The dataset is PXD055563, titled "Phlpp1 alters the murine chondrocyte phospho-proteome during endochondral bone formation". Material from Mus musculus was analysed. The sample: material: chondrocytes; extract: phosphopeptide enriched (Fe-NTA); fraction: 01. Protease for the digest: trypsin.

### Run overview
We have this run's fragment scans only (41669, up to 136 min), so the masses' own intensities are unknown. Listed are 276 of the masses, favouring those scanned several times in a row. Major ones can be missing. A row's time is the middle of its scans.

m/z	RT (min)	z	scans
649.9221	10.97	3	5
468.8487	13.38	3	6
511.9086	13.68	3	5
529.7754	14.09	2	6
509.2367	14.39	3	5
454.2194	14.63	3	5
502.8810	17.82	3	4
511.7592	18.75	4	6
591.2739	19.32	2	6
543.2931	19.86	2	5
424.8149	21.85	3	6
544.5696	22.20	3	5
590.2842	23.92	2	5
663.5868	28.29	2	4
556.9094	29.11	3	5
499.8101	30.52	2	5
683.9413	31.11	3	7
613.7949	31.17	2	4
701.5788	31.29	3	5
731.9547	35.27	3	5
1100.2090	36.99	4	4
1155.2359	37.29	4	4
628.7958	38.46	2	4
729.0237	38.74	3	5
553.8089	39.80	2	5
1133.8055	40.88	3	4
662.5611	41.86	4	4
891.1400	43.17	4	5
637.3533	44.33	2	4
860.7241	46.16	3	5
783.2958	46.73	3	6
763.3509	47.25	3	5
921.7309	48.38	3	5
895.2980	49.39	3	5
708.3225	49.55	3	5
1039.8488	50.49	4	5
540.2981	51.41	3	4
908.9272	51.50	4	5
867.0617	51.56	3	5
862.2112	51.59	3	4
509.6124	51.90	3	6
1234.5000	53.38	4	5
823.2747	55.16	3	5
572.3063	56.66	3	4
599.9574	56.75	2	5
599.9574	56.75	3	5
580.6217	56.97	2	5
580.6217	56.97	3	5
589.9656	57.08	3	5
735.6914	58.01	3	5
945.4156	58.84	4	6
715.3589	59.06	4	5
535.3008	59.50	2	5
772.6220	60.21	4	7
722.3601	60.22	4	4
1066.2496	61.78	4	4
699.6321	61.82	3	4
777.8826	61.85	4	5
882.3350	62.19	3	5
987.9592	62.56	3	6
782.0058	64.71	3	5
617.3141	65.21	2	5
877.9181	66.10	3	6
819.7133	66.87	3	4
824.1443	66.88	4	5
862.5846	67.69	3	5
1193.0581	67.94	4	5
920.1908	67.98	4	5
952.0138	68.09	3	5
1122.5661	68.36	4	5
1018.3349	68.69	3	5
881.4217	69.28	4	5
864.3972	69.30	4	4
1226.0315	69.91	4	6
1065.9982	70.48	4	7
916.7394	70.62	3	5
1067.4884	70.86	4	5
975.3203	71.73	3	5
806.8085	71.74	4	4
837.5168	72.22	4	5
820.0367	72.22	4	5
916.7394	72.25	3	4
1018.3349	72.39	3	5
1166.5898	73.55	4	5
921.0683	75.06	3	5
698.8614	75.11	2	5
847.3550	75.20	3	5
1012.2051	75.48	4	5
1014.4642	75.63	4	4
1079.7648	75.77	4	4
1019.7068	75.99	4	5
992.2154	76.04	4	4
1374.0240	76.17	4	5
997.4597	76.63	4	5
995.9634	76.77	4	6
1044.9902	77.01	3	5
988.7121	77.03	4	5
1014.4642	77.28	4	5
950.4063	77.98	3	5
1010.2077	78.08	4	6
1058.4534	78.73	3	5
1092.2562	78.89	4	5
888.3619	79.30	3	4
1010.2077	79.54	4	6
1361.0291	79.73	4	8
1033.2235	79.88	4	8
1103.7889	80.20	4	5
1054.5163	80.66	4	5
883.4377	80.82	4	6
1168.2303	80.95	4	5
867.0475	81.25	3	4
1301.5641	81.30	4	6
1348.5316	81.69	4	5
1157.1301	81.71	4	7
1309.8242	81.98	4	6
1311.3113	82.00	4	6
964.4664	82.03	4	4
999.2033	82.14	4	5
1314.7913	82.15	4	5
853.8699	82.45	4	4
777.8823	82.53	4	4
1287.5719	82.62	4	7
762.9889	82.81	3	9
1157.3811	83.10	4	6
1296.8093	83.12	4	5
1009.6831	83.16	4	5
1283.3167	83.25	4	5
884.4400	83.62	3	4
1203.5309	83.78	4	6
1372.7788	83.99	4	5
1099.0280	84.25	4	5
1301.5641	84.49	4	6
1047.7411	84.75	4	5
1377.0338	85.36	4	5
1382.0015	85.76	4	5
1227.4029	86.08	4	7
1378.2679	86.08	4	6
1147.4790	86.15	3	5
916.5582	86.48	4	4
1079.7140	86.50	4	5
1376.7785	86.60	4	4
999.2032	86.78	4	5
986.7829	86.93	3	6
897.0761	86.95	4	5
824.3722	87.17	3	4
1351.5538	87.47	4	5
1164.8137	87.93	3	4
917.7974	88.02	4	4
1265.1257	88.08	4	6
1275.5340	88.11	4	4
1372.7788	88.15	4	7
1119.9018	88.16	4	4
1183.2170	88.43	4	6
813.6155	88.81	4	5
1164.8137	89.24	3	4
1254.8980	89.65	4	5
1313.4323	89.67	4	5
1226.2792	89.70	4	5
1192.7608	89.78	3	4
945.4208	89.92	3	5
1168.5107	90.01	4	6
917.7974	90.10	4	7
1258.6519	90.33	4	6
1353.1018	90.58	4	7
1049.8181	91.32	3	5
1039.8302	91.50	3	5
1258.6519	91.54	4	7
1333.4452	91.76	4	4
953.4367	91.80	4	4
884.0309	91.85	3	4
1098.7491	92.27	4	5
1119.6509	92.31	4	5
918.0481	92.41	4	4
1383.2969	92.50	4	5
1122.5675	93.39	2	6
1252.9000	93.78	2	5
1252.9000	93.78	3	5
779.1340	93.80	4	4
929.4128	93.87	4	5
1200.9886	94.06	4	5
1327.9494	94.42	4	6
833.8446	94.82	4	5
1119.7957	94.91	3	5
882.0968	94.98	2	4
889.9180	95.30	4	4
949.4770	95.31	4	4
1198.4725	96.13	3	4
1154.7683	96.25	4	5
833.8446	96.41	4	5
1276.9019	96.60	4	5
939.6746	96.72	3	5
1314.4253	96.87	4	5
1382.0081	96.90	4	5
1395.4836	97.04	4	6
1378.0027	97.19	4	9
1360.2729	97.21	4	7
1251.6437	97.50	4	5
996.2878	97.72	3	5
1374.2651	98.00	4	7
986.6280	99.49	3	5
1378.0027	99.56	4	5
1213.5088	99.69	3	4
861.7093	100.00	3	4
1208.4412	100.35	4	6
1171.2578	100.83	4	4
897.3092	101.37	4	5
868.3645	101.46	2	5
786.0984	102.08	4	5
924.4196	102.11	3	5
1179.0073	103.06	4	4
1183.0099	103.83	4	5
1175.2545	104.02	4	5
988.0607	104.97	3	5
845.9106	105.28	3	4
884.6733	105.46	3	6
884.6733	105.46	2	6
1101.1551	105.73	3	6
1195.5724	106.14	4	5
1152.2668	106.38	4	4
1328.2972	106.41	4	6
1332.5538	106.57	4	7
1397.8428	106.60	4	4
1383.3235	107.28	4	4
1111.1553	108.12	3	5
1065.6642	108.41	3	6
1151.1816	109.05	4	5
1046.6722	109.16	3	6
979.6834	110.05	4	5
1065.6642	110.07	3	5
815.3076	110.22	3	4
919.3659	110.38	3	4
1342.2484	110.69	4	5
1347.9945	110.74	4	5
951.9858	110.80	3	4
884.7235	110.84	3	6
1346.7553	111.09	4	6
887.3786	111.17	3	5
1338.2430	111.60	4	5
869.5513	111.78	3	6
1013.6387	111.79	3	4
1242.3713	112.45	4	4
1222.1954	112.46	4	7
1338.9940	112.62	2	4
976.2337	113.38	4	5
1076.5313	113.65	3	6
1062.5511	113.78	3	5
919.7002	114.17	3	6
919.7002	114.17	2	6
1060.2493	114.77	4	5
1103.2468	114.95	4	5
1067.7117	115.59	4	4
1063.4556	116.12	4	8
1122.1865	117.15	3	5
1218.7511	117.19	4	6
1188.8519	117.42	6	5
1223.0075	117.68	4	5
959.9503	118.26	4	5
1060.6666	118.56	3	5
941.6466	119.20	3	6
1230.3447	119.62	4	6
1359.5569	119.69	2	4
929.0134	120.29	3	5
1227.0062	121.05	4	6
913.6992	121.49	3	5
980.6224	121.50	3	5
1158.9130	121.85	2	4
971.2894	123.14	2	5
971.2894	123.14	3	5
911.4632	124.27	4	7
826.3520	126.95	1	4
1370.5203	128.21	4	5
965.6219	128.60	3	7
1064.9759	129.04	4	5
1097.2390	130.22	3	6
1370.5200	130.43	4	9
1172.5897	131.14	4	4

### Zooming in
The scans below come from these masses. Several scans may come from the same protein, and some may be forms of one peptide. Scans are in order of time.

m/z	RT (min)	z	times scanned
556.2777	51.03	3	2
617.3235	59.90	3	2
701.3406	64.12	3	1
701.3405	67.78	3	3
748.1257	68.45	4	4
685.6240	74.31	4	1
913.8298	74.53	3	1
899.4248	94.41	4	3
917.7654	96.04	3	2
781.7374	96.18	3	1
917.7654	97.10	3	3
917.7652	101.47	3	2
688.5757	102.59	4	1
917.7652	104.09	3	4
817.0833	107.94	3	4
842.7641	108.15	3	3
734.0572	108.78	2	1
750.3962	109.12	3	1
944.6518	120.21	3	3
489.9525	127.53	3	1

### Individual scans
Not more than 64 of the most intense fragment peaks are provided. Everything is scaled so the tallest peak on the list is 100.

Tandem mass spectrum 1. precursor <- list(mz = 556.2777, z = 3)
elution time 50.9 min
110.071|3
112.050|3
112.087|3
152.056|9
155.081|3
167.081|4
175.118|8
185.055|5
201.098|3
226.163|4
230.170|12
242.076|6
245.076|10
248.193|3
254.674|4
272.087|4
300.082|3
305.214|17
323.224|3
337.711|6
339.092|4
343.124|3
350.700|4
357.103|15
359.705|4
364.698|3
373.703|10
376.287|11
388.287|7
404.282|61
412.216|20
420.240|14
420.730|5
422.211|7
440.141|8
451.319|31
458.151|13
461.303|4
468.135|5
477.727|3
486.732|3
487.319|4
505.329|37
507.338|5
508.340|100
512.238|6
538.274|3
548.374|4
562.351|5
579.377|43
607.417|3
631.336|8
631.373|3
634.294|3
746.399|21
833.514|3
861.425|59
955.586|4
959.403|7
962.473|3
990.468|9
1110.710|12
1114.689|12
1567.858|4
Possible peptides:
* [+304.2071]-VTGS[+79.9663]DDEAGK[+304.2071]: 99%
Annotated peaks:
m/z 226.16: y(1)++
m/z 245.08: int DE
m/z 254.67: y(2)++
m/z 305.21: tag ion
m/z 376.29: a(1)
m/z 404.28: b(1)
m/z 451.32: y(1)
m/z 487.32: b(2)-H2O
m/z 505.33: b(2)
m/z 508.34: y(2)
m/z 562.35: b(3)
m/z 579.38: y(3)
m/z 631.37: b(4)-H3PO4
m/z 746.40: b(5)-H3PO4
m/z 861.43: b(6)-H3PO4
m/z 959.40: b(6)
m/z 990.47: b(7)-H3PO4

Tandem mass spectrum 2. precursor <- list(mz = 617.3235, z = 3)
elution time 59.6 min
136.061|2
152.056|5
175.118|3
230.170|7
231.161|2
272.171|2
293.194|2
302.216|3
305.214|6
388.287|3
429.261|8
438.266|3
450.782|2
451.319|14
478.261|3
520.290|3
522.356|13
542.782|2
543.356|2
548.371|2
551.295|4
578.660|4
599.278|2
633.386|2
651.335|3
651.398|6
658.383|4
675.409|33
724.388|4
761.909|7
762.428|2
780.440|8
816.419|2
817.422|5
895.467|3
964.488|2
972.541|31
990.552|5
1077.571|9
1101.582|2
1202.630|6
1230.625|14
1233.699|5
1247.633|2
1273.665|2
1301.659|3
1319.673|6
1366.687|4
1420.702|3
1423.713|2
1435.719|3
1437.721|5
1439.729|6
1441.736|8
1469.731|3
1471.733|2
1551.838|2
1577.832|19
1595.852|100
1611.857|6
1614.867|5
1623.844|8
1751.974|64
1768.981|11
Possible peptides:
* [+304.2071]-RVDLS[+79.9663]DEEAK[+304.2071]: 99%
Annotated peaks:
m/z 231.16: b(1)++
m/z 305.21: tag ion
m/z 429.26: b(5)-H3PO4++
m/z 451.32: y(1)
m/z 522.36: y(2)
m/z 543.36: b(2)-NH3
m/z 551.30: b(7)-H3PO4++
m/z 633.39: y(3)-H2O
m/z 651.34: b(9)-H3PO4++
m/z 651.40: y(3)
m/z 658.38: b(3)-NH3
m/z 675.41: b(3)
m/z 762.43: y(4)-H2O
m/z 780.44: y(4)
m/z 895.47: y(5)
m/z 964.49: y(6)-H3PO4
m/z 972.54: b(6)-H3PO4
m/z 1077.57: y(7)-H3PO4
m/z 1101.58: b(7)-H3PO4
m/z 1230.63: b(8)-H3PO4
m/z 1301.66: b(9)-H3PO4

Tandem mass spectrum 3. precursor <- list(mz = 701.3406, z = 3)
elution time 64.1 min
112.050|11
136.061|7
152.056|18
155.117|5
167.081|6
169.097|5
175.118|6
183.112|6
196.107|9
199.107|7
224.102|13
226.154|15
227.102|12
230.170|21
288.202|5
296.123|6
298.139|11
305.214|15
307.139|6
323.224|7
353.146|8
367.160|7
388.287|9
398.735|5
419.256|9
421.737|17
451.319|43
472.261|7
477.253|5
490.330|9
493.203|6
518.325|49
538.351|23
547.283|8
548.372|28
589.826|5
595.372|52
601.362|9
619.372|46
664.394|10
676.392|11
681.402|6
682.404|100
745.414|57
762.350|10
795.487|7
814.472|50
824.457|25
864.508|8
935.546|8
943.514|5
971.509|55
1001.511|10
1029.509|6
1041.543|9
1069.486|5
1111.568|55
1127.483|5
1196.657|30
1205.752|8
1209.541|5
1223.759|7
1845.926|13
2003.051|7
Possible peptides:
* [+304.2071]-GGVTGS[+79.9663]PEAS[+79.9663]ISGSK[+304.2071]: 99%
Annotated peaks:
m/z 199.11: int PE-CO
m/z 227.10: int PE
m/z 298.14: int PEA
m/z 305.21: tag ion
m/z 419.26: b(2)
m/z 451.32: y(1)
m/z 490.33: a(3)
m/z 518.33: b(3)
m/z 538.35: y(2)
m/z 595.37: y(3)
m/z 601.36: b(4)-H2O
m/z 619.37: b(4)
m/z 664.39: y(4)-H2O
m/z 676.39: b(5)
m/z 682.40: y(4)
m/z 745.41: b(6)-H3PO4
m/z 795.49: y(5)
m/z 864.51: y(6)-H3PO4
m/z 935.55: y(7)-H3PO4
m/z 971.51: b(8)-H3PO4
m/z 1069.49: b(8)
m/z 1209.54: b(10)-H3PO4

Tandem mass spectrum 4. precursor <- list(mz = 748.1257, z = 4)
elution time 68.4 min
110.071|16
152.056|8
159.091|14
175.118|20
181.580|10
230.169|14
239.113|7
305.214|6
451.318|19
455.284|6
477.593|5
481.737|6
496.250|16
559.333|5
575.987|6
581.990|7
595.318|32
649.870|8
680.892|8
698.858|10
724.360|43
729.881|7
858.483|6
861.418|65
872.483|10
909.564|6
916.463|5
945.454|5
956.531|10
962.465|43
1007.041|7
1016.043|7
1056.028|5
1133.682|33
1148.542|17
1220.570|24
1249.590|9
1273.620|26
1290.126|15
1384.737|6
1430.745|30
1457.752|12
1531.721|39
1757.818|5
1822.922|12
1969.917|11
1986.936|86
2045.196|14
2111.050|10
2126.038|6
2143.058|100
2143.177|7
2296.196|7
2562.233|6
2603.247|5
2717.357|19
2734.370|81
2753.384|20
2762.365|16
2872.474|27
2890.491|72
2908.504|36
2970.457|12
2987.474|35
Possible peptides:
* [+304.2071]-K[+304.2071]GDRS[+79.9663]PEPGQTWTHEVFSSR: 99%
Annotated peaks:
m/z 110.07: immonium H
m/z 159.09: immonium W
m/z 175.12: y(1)
m/z 305.21: tag ion
m/z 455.28: b(3)++
m/z 481.74: y(8)++
m/z 496.25: y(4)
m/z 595.32: y(5)
m/z 680.89: b(7)-H3PO4++
m/z 724.36: y(6)
m/z 729.88: b(7)++
m/z 861.42: y(7)
m/z 872.48: b(11)-H3PO4++
m/z 909.56: b(3)
m/z 962.47: y(8)
m/z 1016.04: b(13)-H3PO4++
m/z 1056.03: b(13)-H2O++
m/z 1148.54: y(9)
m/z 1249.59: y(10)
m/z 1531.72: y(13)
m/z 1757.82: y(15)
m/z 2111.05: b(13)-H2O

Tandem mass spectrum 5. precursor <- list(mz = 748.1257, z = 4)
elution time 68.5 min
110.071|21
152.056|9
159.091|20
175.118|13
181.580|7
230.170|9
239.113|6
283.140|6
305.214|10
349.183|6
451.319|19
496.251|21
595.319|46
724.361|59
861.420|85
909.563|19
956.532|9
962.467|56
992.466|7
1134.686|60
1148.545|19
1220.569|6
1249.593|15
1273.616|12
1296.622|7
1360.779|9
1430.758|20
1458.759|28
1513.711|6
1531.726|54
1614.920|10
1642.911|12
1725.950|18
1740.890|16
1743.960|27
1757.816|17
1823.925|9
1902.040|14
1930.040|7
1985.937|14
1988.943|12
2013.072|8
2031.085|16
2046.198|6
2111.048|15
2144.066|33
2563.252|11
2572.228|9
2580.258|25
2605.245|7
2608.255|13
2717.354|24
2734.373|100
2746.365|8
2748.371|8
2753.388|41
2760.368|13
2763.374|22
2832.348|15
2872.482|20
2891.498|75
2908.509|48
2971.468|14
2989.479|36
The same precursor as scan 4 and at about the same time. Recurring here: that scan's y(5), y(6), y(7), y(8), y(9), y(10), y(13) and y(15).
Possible peptides:
* [+304.2071]-K[+304.2071]GDRS[+79.9663]PEPGQTWTHEVFSSR: 99%
Annotated peaks:
m/z 110.07: immonium H
m/z 159.09: immonium W
m/z 175.12: y(1)
m/z 239.11: int TH
m/z 283.14: int PGQ
m/z 305.21: tag ion
m/z 349.18: y(3)
m/z 496.25: y(4)
m/z 595.32: y(5)
m/z 724.36: y(6)
m/z 861.42: y(7)
m/z 909.56: b(3)
m/z 962.47: y(8)
m/z 1134.69: b(5)-H3PO4
m/z 1148.55: y(9)
m/z 1249.59: y(10)
m/z 1360.78: b(7)-H3PO4
m/z 1430.76: a(7)
m/z 1458.76: b(7)
m/z 1513.71: y(13)-H2O
m/z 1531.73: y(13)
m/z 1642.91: b(10)-H3PO4
m/z 1740.89: b(10)
m/z 1743.96: b(11)-H3PO4
m/z 1757.82: y(15)
m/z 1823.93: b(11)-H2O
m/z 1930.04: b(12)-H3PO4
m/z 2031.09: b(13)-H3PO4
m/z 2111.05: b(13)-H2O
m/z 2989.48: p

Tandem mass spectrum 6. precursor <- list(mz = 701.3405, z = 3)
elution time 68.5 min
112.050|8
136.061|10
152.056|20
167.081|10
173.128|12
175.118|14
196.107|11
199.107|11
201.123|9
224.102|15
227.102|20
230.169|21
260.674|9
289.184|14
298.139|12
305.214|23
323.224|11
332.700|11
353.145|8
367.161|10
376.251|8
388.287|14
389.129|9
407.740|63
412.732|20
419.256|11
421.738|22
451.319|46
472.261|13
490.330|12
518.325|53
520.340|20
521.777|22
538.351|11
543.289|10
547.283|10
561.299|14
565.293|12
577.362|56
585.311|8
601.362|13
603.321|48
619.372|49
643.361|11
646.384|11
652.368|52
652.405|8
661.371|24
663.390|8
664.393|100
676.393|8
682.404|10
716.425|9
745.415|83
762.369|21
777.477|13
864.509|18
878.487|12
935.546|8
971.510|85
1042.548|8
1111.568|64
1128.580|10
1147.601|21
Same precursor as scan 3, but 4 min later. A modification may sit on another residue here, which would move the fragments between the two sites. The peaks in common include that scan's b(2), b(3), b(4), b(5) and y(1).
Possible peptides:
* [+304.2071]-GGVTGS[+79.9663]PEASISGS[+79.9663]K[+304.2071]: 99%
Annotated peaks:
m/z 173.13: int VT-CO
m/z 199.11: int PE-CO
m/z 201.12: int VT
m/z 227.10: int PE
m/z 260.67: y(2)-H3PO4++
m/z 289.18: y(3)-H3PO4++
m/z 298.14: int PEA
m/z 305.21: tag ion
m/z 332.70: y(4)-H3PO4++
m/z 419.26: b(2)
m/z 451.32: y(1)
m/z 490.33: a(3)
m/z 518.33: b(3)
m/z 520.34: y(2)-H3PO4
m/z 577.36: y(3)-H3PO4
m/z 601.36: b(4)-H2O
m/z 619.37: b(4)
m/z 664.39: y(4)-H3PO4
m/z 676.39: b(5)
m/z 745.42: b(6)-H3PO4
m/z 762.37: y(4)
m/z 777.48: y(5)-H3PO4
m/z 864.51: y(6)-H3PO4
m/z 935.55: y(7)-H3PO4
m/z 971.51: b(8)-H3PO4
m/z 1042.55: b(9)-H3PO4

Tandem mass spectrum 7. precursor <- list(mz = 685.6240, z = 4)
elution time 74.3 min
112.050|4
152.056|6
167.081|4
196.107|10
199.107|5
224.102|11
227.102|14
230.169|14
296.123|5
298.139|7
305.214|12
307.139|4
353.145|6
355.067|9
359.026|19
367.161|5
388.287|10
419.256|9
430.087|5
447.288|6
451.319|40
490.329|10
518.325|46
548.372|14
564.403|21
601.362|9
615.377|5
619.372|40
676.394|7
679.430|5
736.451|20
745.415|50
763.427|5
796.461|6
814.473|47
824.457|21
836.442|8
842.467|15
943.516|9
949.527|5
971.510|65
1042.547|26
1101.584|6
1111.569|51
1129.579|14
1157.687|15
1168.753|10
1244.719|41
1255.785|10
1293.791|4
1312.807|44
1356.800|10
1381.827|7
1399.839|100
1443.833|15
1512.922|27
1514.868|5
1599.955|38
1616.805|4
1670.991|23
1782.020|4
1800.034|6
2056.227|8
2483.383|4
Compared with scan 3, the neutral mass is about 637.47 Da heavier. The peaks in common include that scan's b(2), b(3), b(4), b(5) and y(1).
Possible peptides:
* [+304.2071]-GGVTGS[+79.9663]PEASISGSK[+304.2071]GDLK[+304.2071]: 99%
Annotated peaks:
m/z 199.11: int PE-CO
m/z 227.10: int PE
m/z 298.14: int PEA
m/z 305.21: tag ion
m/z 419.26: b(2)
m/z 451.32: y(1)
m/z 490.33: a(3)
m/z 518.33: b(3)
m/z 564.40: y(2)
m/z 601.36: b(4)-H2O
m/z 619.37: b(4)
m/z 676.39: b(5)
m/z 679.43: y(3)
m/z 736.45: y(4)
m/z 745.42: b(6)-H3PO4
m/z 842.47: b(7)-H3PO4
m/z 971.51: b(8)-H3PO4
m/z 1042.55: b(9)-H3PO4
m/z 1129.58: b(10)-H3PO4
m/z 1168.75: y(5)
m/z 1255.79: y(6)
m/z 1312.81: y(7)
m/z 1381.83: y(8)-H2O
m/z 1399.84: y(8)
m/z 1512.92: y(9)
m/z 1599.96: y(10)
m/z 1670.99: y(11)
m/z 1782.02: y(12)-H2O
m/z 1800.03: y(12)

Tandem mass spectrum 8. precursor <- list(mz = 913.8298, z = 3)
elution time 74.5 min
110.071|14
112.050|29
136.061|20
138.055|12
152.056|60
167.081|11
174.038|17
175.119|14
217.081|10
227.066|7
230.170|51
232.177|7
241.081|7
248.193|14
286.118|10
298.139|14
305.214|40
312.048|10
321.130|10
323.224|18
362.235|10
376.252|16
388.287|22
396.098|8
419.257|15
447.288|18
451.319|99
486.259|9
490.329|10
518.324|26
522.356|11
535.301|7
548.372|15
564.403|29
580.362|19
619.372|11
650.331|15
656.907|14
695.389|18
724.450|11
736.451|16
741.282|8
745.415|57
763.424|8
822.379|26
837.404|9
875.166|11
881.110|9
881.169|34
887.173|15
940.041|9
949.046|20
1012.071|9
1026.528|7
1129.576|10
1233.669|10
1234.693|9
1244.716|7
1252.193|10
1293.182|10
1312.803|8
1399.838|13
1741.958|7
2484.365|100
The same neutral mass as scan 7, in a different charge state and at about the same time. Shared peaks include scan 7's b(2), b(3), b(4), y(1), y(2), y(4), y(7) and y(8).
Possible peptides:
* [+304.2071]-GGVTGS[+79.9663]PEASISGSK[+304.2071]GDLK[+304.2071]: 95%
Annotated peaks:
m/z 298.14: int PEA
m/z 305.21: tag ion
m/z 362.24: b(1)
m/z 419.26: b(2)
m/z 451.32: y(1)
m/z 490.33: a(3)
m/z 518.32: b(3)
m/z 564.40: y(2)
m/z 619.37: b(4)
m/z 656.91: y(7)++
m/z 736.45: y(4)
m/z 745.42: b(6)-H3PO4
m/z 881.17: p-H3PO4+++
m/z 940.04: y(13)-H2O++
m/z 949.05: y(13)++
m/z 1012.07: y(15)-H3PO4++
m/z 1129.58: b(10)-H3PO4
m/z 1312.80: y(7)
m/z 1399.84: y(8)

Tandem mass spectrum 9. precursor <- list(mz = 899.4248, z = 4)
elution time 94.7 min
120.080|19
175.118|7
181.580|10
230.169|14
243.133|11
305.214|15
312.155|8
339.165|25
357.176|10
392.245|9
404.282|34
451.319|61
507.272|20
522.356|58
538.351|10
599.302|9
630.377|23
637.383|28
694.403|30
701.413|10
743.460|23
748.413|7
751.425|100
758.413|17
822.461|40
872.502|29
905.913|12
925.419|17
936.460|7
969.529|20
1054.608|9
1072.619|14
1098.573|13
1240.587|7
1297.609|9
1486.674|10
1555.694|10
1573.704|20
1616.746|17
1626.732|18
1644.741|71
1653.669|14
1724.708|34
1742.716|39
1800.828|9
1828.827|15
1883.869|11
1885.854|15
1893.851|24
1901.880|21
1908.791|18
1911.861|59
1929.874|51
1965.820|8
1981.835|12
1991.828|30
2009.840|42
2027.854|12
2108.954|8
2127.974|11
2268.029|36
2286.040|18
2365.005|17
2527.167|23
Possible peptides:
* [+304.2071]-SN[+0.9840]SFS[+79.9663]DEREFSAPSTPTGTLEFAGGDAK[+304.2071]: 90%
Annotated peaks:
m/z 120.08: immonium F
m/z 243.13: int LE
m/z 305.21: tag ion
m/z 357.18: int APST
m/z 392.25: b(1)
m/z 451.32: y(1)
m/z 507.27: b(2)
m/z 522.36: y(2)
m/z 599.30: int PTGTLE
m/z 637.38: y(3)
m/z 694.40: y(4)
m/z 751.43: y(5)
m/z 822.46: y(6)
m/z 925.42: b(6)-H3PO4
m/z 969.53: y(7)
m/z 1098.57: y(8)
m/z 1486.67: b(10)-H3PO4
m/z 1573.70: b(11)-H3PO4
m/z 1644.74: b(12)-H3PO4
m/z 1653.67: b(11)-H2O
m/z 1724.71: b(12)-H2O
m/z 1742.72: b(12)
m/z 1828.83: b(14)-H3PO4
m/z 1908.79: b(14)-H2O
m/z 1929.87: b(15)-H3PO4
m/z 2009.84: b(15)-H2O
m/z 2027.85: b(15)
m/z 2127.97: b(17)-H3PO4
m/z 2286.04: b(19)-H3PO4

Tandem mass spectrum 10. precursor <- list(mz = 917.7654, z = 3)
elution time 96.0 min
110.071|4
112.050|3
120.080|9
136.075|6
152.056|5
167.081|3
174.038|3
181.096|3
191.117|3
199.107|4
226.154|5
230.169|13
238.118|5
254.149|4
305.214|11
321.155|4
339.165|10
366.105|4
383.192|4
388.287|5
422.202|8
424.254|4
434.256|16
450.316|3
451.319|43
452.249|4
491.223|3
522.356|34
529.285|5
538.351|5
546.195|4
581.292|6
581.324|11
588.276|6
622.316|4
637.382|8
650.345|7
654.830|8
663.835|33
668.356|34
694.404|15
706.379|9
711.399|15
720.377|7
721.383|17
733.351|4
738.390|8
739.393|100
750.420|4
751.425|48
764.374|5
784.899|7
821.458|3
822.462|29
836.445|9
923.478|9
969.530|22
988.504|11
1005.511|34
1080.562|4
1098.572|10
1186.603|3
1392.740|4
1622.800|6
Possible peptides:
* [+304.2071]-EFSAPST[+79.9663]PTGT[+79.9663]LEFAGGDAK[+304.2071]: 50%
* [+304.2071]-EFSAPST[+79.9663]PT[+79.9663]GTLEFAGGDAK[+304.2071]: 40%
Annotated peaks (top candidate):
m/z 120.08: immonium F
m/z 181.10: int PT-H2O
m/z 199.11: int PT
m/z 305.21: tag ion
m/z 366.11: int PST[+79.9663]
m/z 434.26: b(1)
m/z 451.32: y(1)
m/z 522.36: y(2)
m/z 581.32: b(2)
m/z 637.38: y(3)
m/z 650.35: b(3)-H2O
m/z 668.36: b(3)
m/z 694.40: y(4)
m/z 711.40: a(4)
m/z 721.38: b(4)-H2O
m/z 739.39: b(4)
m/z 751.43: y(5)
m/z 822.46: y(6)
m/z 836.45: b(5)
m/z 923.48: b(6)
m/z 969.53: y(7)
m/z 1080.56: y(8)-H2O
m/z 1098.57: y(8)

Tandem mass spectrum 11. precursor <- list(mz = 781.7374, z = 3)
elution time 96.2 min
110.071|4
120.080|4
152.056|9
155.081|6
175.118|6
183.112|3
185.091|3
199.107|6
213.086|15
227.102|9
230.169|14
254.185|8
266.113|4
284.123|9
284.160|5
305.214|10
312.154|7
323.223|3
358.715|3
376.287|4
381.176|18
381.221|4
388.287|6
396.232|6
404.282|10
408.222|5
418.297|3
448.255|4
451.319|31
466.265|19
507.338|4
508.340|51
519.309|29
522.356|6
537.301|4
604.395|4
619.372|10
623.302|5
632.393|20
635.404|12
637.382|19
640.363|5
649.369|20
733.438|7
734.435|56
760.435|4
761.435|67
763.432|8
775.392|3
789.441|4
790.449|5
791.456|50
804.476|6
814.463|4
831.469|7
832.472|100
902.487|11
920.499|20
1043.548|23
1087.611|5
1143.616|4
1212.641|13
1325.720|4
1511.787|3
Possible peptides:
* [+304.2071]-VDIEAPDVS[+79.9663]IEGPEGK[+304.2071]: 99%
Annotated peaks:
m/z 155.08: int GP
m/z 185.09: int PD-CO
m/z 199.11: int PE-CO
m/z 213.09: int PD
m/z 227.10: int PE
m/z 284.12: int APD
m/z 305.21: tag ion
m/z 312.15: int PDV
m/z 358.72: y(4)-H2O++
m/z 376.29: a(1)
m/z 396.23: y(5)++
m/z 404.28: b(1)
m/z 451.32: y(1)
m/z 508.34: y(2)
m/z 519.31: b(2)
m/z 604.40: a(3)
m/z 619.37: y(3)-H2O
m/z 632.39: b(3)
m/z 637.38: y(3)
m/z 733.44: a(4)
m/z 734.44: y(4)
m/z 761.44: b(4)
m/z 791.46: y(5)
m/z 804.48: a(5)
m/z 814.46: b(5)-H2O
m/z 832.47: b(5)
m/z 902.49: y(6)-H2O
m/z 920.50: y(6)
m/z 1143.62: b(8)
m/z 1212.64: b(9)-H3PO4
m/z 1325.72: b(10)-H3PO4
m/z 1511.79: b(12)-H3PO4

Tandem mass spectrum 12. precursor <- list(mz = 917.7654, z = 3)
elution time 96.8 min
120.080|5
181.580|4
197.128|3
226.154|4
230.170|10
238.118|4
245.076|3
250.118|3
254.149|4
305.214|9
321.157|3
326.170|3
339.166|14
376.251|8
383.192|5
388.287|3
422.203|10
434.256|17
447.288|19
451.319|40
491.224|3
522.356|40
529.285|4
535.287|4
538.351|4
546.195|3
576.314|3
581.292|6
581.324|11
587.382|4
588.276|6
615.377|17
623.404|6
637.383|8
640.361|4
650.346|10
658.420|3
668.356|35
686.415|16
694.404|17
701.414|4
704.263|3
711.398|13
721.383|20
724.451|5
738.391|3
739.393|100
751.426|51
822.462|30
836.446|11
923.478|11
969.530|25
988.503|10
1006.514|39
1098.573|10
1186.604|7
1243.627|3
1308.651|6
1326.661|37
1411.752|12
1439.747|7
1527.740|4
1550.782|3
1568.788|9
Relative to scan 9, the neutral mass is about 843.40 Da lighter. The peaks in common include scan 9's y(1), y(2), y(3), y(4), y(5), y(6), y(7) and y(8).
Possible peptides:
* [+304.2071]-EFSAPST[+79.9663]PTGT[+79.9663]LEFAGGDAK[+304.2071]: 55%
* [+304.2071]-EFSAPST[+79.9663]PT[+79.9663]GTLEFAGGDAK[+304.2071]: 40%
Annotated peaks (top candidate):
m/z 120.08: immonium F
m/z 305.21: tag ion
m/z 434.26: b(1)
m/z 451.32: y(1)
m/z 522.36: y(2)
m/z 581.32: b(2)
m/z 637.38: y(3)
m/z 640.36: a(3)
m/z 650.35: b(3)-H2O
m/z 668.36: b(3)
m/z 694.40: y(4)
m/z 711.40: a(4)
m/z 721.38: b(4)-H2O
m/z 739.39: b(4)
m/z 751.43: y(5)
m/z 822.46: y(6)
m/z 836.45: b(5)
m/z 923.48: b(6)
m/z 969.53: y(7)
m/z 1006.51: b(7)-H3PO4
m/z 1098.57: y(8)

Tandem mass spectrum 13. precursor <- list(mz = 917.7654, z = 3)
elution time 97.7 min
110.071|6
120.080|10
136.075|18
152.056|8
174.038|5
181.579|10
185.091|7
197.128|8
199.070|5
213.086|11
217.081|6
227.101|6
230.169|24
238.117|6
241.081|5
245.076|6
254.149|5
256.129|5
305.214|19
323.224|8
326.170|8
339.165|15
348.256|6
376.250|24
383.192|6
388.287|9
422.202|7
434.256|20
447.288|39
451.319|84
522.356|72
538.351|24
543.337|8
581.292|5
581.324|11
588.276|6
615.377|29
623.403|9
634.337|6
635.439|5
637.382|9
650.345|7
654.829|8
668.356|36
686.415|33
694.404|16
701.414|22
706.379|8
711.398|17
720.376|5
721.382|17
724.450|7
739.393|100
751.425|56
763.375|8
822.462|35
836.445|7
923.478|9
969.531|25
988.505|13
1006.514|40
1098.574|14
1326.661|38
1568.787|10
Possible peptides:
* [+304.2071]-EFSAPST[+79.9663]PTGT[+79.9663]LEFAGGDAK[+304.2071]: 50%
* [+304.2071]-EFSAPST[+79.9663]PT[+79.9663]GTLEFAGGDAK[+304.2071]: 45%
Annotated peaks (top candidate):
m/z 120.08: immonium F
m/z 185.09: int PS
m/z 238.12: int SAP-H2O
m/z 256.13: int SAP
m/z 305.21: tag ion
m/z 434.26: b(1)
m/z 451.32: y(1)
m/z 522.36: y(2)
m/z 581.32: b(2)
m/z 637.38: y(3)
m/z 650.35: b(3)-H2O
m/z 668.36: b(3)
m/z 694.40: y(4)
m/z 711.40: a(4)
m/z 721.38: b(4)-H2O
m/z 739.39: b(4)
m/z 751.43: y(5)
m/z 822.46: y(6)
m/z 836.45: b(5)
m/z 923.48: b(6)
m/z 969.53: y(7)
m/z 1006.51: b(7)-H3PO4
m/z 1098.57: y(8)

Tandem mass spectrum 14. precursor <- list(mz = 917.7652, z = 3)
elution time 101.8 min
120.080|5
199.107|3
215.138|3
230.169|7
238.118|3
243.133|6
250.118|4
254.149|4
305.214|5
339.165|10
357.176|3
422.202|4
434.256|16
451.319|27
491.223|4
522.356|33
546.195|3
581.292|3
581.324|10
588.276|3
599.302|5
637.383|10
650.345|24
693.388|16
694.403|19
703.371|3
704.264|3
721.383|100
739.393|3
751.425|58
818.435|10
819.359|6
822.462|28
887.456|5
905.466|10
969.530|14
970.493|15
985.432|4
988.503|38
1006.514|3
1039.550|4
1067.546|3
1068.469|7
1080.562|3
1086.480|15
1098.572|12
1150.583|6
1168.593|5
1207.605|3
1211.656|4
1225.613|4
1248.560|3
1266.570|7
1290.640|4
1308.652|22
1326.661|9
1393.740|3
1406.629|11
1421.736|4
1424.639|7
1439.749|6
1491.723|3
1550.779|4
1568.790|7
Possible peptides:
* [+304.2071]-EFS[+79.9663]APSTPT[+79.9663]GTLEFAGGDAK[+304.2071]: 40%
* [+304.2071]-EFS[+79.9663]APST[+79.9663]PTGTLEFAGGDAK[+304.2071]: 30%
* [+304.2071]-EFS[+79.9663]APSTPTGT[+79.9663]LEFAGGDAK[+304.2071]: 25%
Annotated peaks (top candidate):
m/z 120.08: immonium F
m/z 199.11: int TP
m/z 215.14: int TL
m/z 243.13: int LE
m/z 305.21: tag ion
m/z 357.18: int APST
m/z 434.26: b(1)
m/z 451.32: y(1)
m/z 522.36: y(2)
m/z 581.32: b(2)
m/z 637.38: y(3)
m/z 650.35: b(3)-H3PO4
m/z 694.40: y(4)
m/z 721.38: b(4)-H3PO4
m/z 751.43: y(5)
m/z 818.44: b(5)-H3PO4
m/z 819.36: b(4)
m/z 822.46: y(6)
m/z 905.47: b(6)-H3PO4
m/z 969.53: y(7)
m/z 985.43: b(6)-H2O
m/z 1006.51: b(7)-H3PO4
m/z 1080.56: y(8)-H2O
m/z 1086.48: b(7)-H2O
m/z 1098.57: y(8)
m/z 1211.66: y(9)

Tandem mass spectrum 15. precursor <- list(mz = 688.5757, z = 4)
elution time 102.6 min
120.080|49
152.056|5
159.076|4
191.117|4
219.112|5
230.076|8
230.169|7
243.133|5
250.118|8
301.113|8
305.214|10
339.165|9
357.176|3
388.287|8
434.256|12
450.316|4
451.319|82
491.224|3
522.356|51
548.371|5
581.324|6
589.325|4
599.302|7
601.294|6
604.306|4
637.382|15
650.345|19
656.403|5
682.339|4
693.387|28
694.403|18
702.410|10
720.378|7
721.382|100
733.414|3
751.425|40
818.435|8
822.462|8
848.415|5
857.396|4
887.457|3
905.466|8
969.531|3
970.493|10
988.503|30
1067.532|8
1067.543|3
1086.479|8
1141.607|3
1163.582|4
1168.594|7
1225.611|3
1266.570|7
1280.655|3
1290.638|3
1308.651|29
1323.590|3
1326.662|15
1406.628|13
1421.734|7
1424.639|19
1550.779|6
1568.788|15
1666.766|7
Against scan 9, this peptide measures about 843.40 Da lighter. Recurring here: scan 9's y(1), y(2), y(3), y(4), y(5), y(6) and y(7).
Possible peptides:
* [+304.2071]-EFS[+79.9663]APST[+79.9663]PTGTLEFAGGDAK[+304.2071]: 80%
* [+304.2071]-EFS[+79.9663]APSTPTGT[+79.9663]LEFAGGDAK[+304.2071]: 5%
* [+304.2071]-EFS[+79.9663]APSTPT[+79.9663]GTLEFAGGDAK[+304.2071]: 5%
Annotated peaks (top candidate):
m/z 120.08: immonium F
m/z 159.08: int TG
m/z 191.12: int FA-CO
m/z 219.11: int FA
m/z 230.08: int GGD
m/z 243.13: int LE
m/z 301.11: int AGGD
m/z 305.21: tag ion
m/z 357.18: int PTGT
m/z 434.26: b(1)
m/z 451.32: y(1)
m/z 522.36: y(2)
m/z 581.32: b(2)
m/z 599.30: int PTGTLE
m/z 637.38: y(3)
m/z 650.35: b(3)-H3PO4
m/z 694.40: y(4)
m/z 721.38: b(4)-H3PO4
m/z 733.41: y(5)-H2O
m/z 751.43: y(5)
m/z 818.44: b(5)-H3PO4
m/z 822.46: y(6)
m/z 905.47: b(6)-H3PO4
m/z 969.53: y(7)
m/z 1086.48: b(7)-H3PO4

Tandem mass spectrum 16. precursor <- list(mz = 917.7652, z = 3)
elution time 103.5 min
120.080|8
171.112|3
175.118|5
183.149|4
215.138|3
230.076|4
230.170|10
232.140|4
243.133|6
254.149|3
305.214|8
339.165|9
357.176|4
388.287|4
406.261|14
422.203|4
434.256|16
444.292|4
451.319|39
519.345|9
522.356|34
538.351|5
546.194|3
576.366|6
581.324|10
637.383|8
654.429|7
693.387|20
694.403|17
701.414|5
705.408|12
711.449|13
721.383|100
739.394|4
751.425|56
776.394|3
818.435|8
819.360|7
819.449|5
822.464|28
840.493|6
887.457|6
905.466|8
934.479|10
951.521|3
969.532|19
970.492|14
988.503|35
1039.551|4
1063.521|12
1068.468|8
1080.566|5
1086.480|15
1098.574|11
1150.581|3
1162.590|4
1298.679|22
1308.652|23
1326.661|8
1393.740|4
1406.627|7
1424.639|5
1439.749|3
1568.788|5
Relative to scan 9, this peptide measures about 843.40 Da lighter. Recurring here: scan 9's y(1), y(2), y(3), y(4), y(5), y(6), y(7) and y(8).
Possible peptides:
* [+304.2071]-EFS[+79.9663]APST[+79.9663]PTGTLEFAGGDAK[+304.2071]: 75%
* [+304.2071]-EFSAPS[+79.9663]T[+79.9663]PTGTLEFAGGDAK[+304.2071]: 15%
Annotated peaks (top candidate):
m/z 120.08: immonium F
m/z 215.14: int TL
m/z 230.08: int GGD
m/z 243.13: int LE
m/z 305.21: tag ion
m/z 357.18: int PTGT
m/z 406.26: a(1)
m/z 434.26: b(1)
m/z 451.32: y(1)
m/z 522.36: y(2)
m/z 581.32: b(2)
m/z 637.38: y(3)
m/z 694.40: y(4)
m/z 721.38: b(4)-H3PO4
m/z 751.43: y(5)
m/z 818.44: b(5)-H3PO4
m/z 819.36: b(4)
m/z 822.46: y(6)
m/z 905.47: b(6)-H3PO4
m/z 951.52: y(7)-H2O
m/z 969.53: y(7)
m/z 1080.57: y(8)-H2O
m/z 1086.48: b(7)-H3PO4
m/z 1098.57: y(8)

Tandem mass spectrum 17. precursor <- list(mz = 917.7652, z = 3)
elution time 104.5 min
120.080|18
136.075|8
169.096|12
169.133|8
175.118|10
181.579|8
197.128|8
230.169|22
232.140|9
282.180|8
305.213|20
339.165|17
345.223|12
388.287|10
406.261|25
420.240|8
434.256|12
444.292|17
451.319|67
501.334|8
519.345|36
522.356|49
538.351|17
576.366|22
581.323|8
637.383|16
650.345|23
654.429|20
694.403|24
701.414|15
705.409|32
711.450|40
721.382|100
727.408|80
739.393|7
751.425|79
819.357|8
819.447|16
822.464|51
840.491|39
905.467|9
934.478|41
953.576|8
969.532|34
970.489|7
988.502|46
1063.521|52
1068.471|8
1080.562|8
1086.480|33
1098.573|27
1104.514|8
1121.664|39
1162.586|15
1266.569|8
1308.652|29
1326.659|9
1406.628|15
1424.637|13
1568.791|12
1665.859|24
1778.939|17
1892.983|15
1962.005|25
Against scan 9, the neutral mass is about 843.40 Da lighter. Recurring here: scan 9's y(1), y(2), y(3), y(4), y(5), y(6), y(7) and y(8).
Possible peptides:
* [+304.2071]-EFS[+79.9663]APST[+79.9663]PTGTLEFAGGDAK[+304.2071]: 75%
* [+304.2071]-EFSAPS[+79.9663]T[+79.9663]PTGTLEFAGGDAK[+304.2071]: 10%
Annotated peaks (top candidate):
m/z 120.08: immonium F
m/z 305.21: tag ion
m/z 406.26: a(1)
m/z 434.26: b(1)
m/z 451.32: y(1)
m/z 522.36: y(2)
m/z 581.32: b(2)
m/z 637.38: y(3)
m/z 650.35: b(3)-H3PO4
m/z 694.40: y(4)
m/z 721.38: b(4)-H3PO4
m/z 751.43: y(5)
m/z 819.36: b(4)
m/z 822.46: y(6)
m/z 905.47: b(6)-H3PO4
m/z 969.53: y(7)
m/z 1080.56: y(8)-H2O
m/z 1086.48: b(7)-H3PO4
m/z 1098.57: y(8)

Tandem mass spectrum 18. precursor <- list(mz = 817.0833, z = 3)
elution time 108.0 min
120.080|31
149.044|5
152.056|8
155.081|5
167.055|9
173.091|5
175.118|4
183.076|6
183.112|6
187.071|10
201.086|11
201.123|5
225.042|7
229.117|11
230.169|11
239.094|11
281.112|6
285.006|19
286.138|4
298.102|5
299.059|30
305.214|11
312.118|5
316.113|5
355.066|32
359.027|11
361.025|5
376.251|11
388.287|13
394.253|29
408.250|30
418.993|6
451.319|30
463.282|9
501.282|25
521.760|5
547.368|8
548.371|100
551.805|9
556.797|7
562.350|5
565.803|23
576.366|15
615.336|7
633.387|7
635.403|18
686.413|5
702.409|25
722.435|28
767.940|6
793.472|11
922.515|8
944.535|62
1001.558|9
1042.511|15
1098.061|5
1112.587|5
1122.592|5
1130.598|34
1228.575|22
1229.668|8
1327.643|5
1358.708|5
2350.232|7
Possible peptides:
* [+304.2071]-ASLGS[+79.9663]LEGEVEAEASSPK[+304.2071]: 99%
Annotated peaks:
m/z 173.09: int EA-CO
m/z 183.08: int EA-H2O
m/z 183.11: int SL-H2O
m/z 187.07: int EG
m/z 201.09: int EA
m/z 201.12: int SL
m/z 229.12: int EV
m/z 286.14: int GEV
m/z 298.10: int EGE-H2O
m/z 305.21: tag ion
m/z 316.11: int EGE
m/z 376.25: b(1)
m/z 451.32: y(1)
m/z 463.28: b(2)
m/z 548.37: y(2)
m/z 576.37: b(3)
m/z 633.39: b(4)
m/z 635.40: y(3)
m/z 702.41: b(5)-H3PO4
m/z 722.44: y(4)
m/z 793.47: y(5)
m/z 922.52: y(6)
m/z 944.54: b(7)-H3PO4
m/z 1001.56: b(8)-H3PO4
m/z 1042.51: b(7)
m/z 1122.59: y(8)
m/z 1130.60: b(9)-H3PO4
m/z 1228.58: b(9)
m/z 1229.67: b(10)-H3PO4
m/z 1327.64: b(10)
m/z 1358.71: b(11)-H3PO4

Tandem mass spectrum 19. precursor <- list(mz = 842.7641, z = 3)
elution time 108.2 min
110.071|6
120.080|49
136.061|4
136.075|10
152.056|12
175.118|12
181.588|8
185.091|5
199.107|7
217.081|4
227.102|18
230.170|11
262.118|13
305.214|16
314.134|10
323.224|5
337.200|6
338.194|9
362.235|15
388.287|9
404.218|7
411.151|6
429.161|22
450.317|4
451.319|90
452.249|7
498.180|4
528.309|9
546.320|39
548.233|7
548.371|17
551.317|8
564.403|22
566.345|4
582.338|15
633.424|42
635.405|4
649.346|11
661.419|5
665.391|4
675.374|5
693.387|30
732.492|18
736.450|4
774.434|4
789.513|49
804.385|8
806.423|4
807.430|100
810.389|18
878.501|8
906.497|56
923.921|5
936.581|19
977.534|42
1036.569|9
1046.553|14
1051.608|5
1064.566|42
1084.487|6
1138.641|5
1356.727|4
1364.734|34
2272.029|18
Possible peptides:
* [+304.2071]-GPSFNVASPESDFGVS[+79.9663]LK[+304.2071]: 99%
Annotated peaks:
m/z 120.08: immonium F
m/z 185.09: int PS
m/z 199.11: int PE-CO
m/z 217.08: int ES
m/z 227.10: int PE
m/z 262.12: int FN
m/z 305.21: tag ion
m/z 314.13: int SPE
m/z 362.24: b(1)
m/z 429.16: int PESD
m/z 451.32: y(1)
m/z 528.31: b(3)-H2O
m/z 546.32: b(3)
m/z 564.40: y(2)
m/z 633.42: y(3)-H3PO4
m/z 665.39: a(4)
m/z 675.37: b(4)-H2O
m/z 693.39: b(4)
m/z 732.49: y(4)-H3PO4
m/z 789.51: y(5)-H3PO4
m/z 807.43: b(5)
m/z 878.50: a(6)
m/z 906.50: b(6)
m/z 936.58: y(6)-H3PO4
m/z 977.53: b(7)
m/z 1036.57: a(8)
m/z 1046.55: b(8)-H2O
m/z 1051.61: y(7)-H3PO4
m/z 1064.57: b(8)
m/z 1138.64: y(8)-H3PO4
m/z 1364.73: y(10)-H3PO4

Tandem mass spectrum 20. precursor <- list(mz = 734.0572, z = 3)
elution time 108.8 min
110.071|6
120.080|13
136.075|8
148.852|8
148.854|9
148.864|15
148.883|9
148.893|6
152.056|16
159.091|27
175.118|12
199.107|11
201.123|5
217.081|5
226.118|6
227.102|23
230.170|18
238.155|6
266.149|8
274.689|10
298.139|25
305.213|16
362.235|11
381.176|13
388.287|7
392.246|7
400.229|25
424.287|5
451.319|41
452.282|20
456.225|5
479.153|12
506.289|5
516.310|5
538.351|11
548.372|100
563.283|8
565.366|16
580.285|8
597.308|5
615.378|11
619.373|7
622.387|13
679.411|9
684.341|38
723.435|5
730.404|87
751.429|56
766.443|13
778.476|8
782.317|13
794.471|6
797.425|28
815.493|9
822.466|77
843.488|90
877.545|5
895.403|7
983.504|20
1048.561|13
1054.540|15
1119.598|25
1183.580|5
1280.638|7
Possible peptides:
* [+304.2071]-GPGVDLPS[+79.9663]VDLSMPK[+304.2071]: 98%
Annotated peaks:
m/z 201.12: int LS
m/z 274.69: y(2)++
m/z 305.21: tag ion
m/z 362.24: b(1)
m/z 451.32: y(1)
m/z 479.15: int PS[+79.9663]VD
m/z 516.31: b(3)
m/z 548.37: y(2)
m/z 615.38: b(4)
m/z 679.41: y(3)
m/z 730.40: b(5)
m/z 766.44: y(4)
m/z 815.49: a(6)
m/z 843.49: b(6)

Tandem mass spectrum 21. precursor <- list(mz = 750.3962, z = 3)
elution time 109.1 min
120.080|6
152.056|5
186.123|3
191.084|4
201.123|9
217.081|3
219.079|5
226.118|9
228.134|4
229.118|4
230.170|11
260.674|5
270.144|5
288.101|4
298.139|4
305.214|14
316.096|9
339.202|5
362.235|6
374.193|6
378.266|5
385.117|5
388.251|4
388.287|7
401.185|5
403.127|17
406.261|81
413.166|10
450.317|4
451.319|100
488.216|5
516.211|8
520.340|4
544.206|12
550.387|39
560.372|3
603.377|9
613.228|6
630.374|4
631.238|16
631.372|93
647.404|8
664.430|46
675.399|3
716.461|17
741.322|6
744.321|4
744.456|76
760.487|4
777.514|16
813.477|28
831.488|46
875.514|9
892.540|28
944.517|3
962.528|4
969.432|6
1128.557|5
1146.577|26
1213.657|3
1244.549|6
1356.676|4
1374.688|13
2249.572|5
Possible peptides:
* [+304.2071]-TPQISMS[+79.9663]DIDLNVK[+304.2071]: 99%
Annotated peaks:
m/z 191.08: int SM-CO
m/z 201.12: int IS
m/z 219.08: int SM
m/z 226.12: int PQ
m/z 228.13: int LN
m/z 229.12: int DI
m/z 305.21: tag ion
m/z 339.20: int PQI
m/z 378.27: a(1)
m/z 406.26: b(1)
m/z 451.32: y(1)
m/z 550.39: y(2)
m/z 603.38: a(3)
m/z 631.37: b(3)
m/z 647.40: y(3)-NH3
m/z 664.43: y(3)
m/z 716.46: a(4)
m/z 744.46: b(4)
m/z 760.49: y(4)-NH3
m/z 777.51: y(4)
m/z 813.48: b(5)-H2O
m/z 831.49: b(5)
m/z 875.51: y(5)-NH3
m/z 892.54: y(5)
m/z 944.52: b(6)-H2O
m/z 962.53: b(6)
m/z 1146.58: b(8)-H3PO4
m/z 1244.55: b(8)
m/z 1374.69: b(10)-H3PO4

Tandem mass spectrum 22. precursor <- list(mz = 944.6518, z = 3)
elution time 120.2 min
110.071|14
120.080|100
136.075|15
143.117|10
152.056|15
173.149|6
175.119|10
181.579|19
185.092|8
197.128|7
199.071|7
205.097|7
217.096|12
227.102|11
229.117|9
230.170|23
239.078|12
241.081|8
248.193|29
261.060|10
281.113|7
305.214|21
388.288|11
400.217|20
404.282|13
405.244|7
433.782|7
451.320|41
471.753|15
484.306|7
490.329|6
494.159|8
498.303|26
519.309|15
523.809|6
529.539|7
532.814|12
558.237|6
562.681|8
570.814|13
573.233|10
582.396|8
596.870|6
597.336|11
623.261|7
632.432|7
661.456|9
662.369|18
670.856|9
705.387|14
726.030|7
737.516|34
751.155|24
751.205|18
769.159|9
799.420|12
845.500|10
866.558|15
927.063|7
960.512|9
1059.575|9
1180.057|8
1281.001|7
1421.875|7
Possible peptides: no confident match

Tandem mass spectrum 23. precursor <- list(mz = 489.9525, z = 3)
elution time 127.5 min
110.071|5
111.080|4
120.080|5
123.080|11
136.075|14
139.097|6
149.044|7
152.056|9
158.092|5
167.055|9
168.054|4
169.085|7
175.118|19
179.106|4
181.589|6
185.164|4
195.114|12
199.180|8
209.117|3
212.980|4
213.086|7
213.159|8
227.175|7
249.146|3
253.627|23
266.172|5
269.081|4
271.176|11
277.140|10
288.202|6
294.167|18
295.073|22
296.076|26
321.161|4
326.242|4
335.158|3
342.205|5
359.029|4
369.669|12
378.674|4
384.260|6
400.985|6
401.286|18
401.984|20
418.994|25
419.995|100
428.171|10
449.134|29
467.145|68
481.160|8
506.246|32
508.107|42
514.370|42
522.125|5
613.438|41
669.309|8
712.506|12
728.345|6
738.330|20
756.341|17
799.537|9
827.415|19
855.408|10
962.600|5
Possible peptides:
* [+304.2071]-RQLFLPSM[+15.9949]R: 70%
Annotated peaks:
m/z 120.08: immonium F
m/z 158.09: y(1)-NH3
m/z 175.12: y(1)
m/z 253.63: y(4)++
m/z 506.25: y(4)
m/z 962.60: b(5)

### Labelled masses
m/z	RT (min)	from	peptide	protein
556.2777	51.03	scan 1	[+304.2071]-VTGS[+79.9663]DDEAGK[+304.2071]	Ahnak
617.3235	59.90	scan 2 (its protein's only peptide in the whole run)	[+304.2071]-RVDLS[+79.9663]DEEAK[+304.2071]	Pold3 (rests on one peptide)
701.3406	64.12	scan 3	[+304.2071]-GGVTGS[+79.9663]PEAS[+79.9663]ISGSK[+304.2071]	Ahnak
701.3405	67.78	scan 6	[+304.2071]-GGVTGS[+79.9663]PEASISGS[+79.9663]K[+304.2071]	Ahnak
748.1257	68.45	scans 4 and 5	[+304.2071]-K[+304.2071]GDRS[+79.9663]PEPGQTWTHEVFSSR	Ahnak
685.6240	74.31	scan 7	[+304.2071]-GGVTGS[+79.9663]PEASISGSK[+304.2071]GDLK[+304.2071]	Ahnak
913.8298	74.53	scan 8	[+304.2071]-GGVTGS[+79.9663]PEASISGSK[+304.2071]GDLK[+304.2071]	Ahnak
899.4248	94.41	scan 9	[+304.2071]-SN[+0.9840]SFS[+79.9663]DEREFSAPSTPTGTLEFAGGDAK[+304.2071]	Ahnak
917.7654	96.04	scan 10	[+304.2071]-EFSAPST[+79.9663]PTGT[+79.9663]LEFAGGDAK[+304.2071] (site uncertain)	Ahnak
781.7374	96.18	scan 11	[+304.2071]-VDIEAPDVS[+79.9663]IEGPEGK[+304.2071]	Ahnak
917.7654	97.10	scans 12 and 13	[+304.2071]-EFSAPST[+79.9663]PTGT[+79.9663]LEFAGGDAK[+304.2071] (site uncertain)	Ahnak
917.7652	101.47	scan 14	[+304.2071]-EFS[+79.9663]APSTPT[+79.9663]GTLEFAGGDAK[+304.2071] (site uncertain)	Ahnak
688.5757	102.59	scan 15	[+304.2071]-EFS[+79.9663]APST[+79.9663]PTGTLEFAGGDAK[+304.2071] (site uncertain)	Ahnak
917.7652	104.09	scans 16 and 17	[+304.2071]-EFS[+79.9663]APST[+79.9663]PTGTLEFAGGDAK[+304.2071] (site uncertain)	Ahnak
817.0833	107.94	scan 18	[+304.2071]-ASLGS[+79.9663]LEGEVEAEASSPK[+304.2071]	Ahnak
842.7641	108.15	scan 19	[+304.2071]-GPSFNVASPESDFGVS[+79.9663]LK[+304.2071]	Ahnak
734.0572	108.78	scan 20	[+304.2071]-GPGVDLPS[+79.9663]VDLSMPK[+304.2071]	Ahnak
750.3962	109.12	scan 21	[+304.2071]-TPQISMS[+79.9663]DIDLNVK[+304.2071]	Ahnak
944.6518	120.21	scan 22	not assigned	-
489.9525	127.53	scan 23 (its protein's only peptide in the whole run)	[+304.2071]-RQLFLPSM[+15.9949]R (uncertain)	Rabif, if the peptide is right (rests on one peptide)

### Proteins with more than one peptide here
- Scans 1, 3, 4, 5, 6, 7, 8, 9, 10, 11, 12, 13, 14, 15, 16, 17, 18, 19, 20 and 21: 11 peptides of AHNAK nucleoprotein (Ahnak, E9Q616). These scans cover residues 90-109, 1413-1428, 4294-4307, 5062-5076, 5318-5335, 5499-5517, 5521-5538, 5553-5580 and 5604-5613 of its 5656 residues.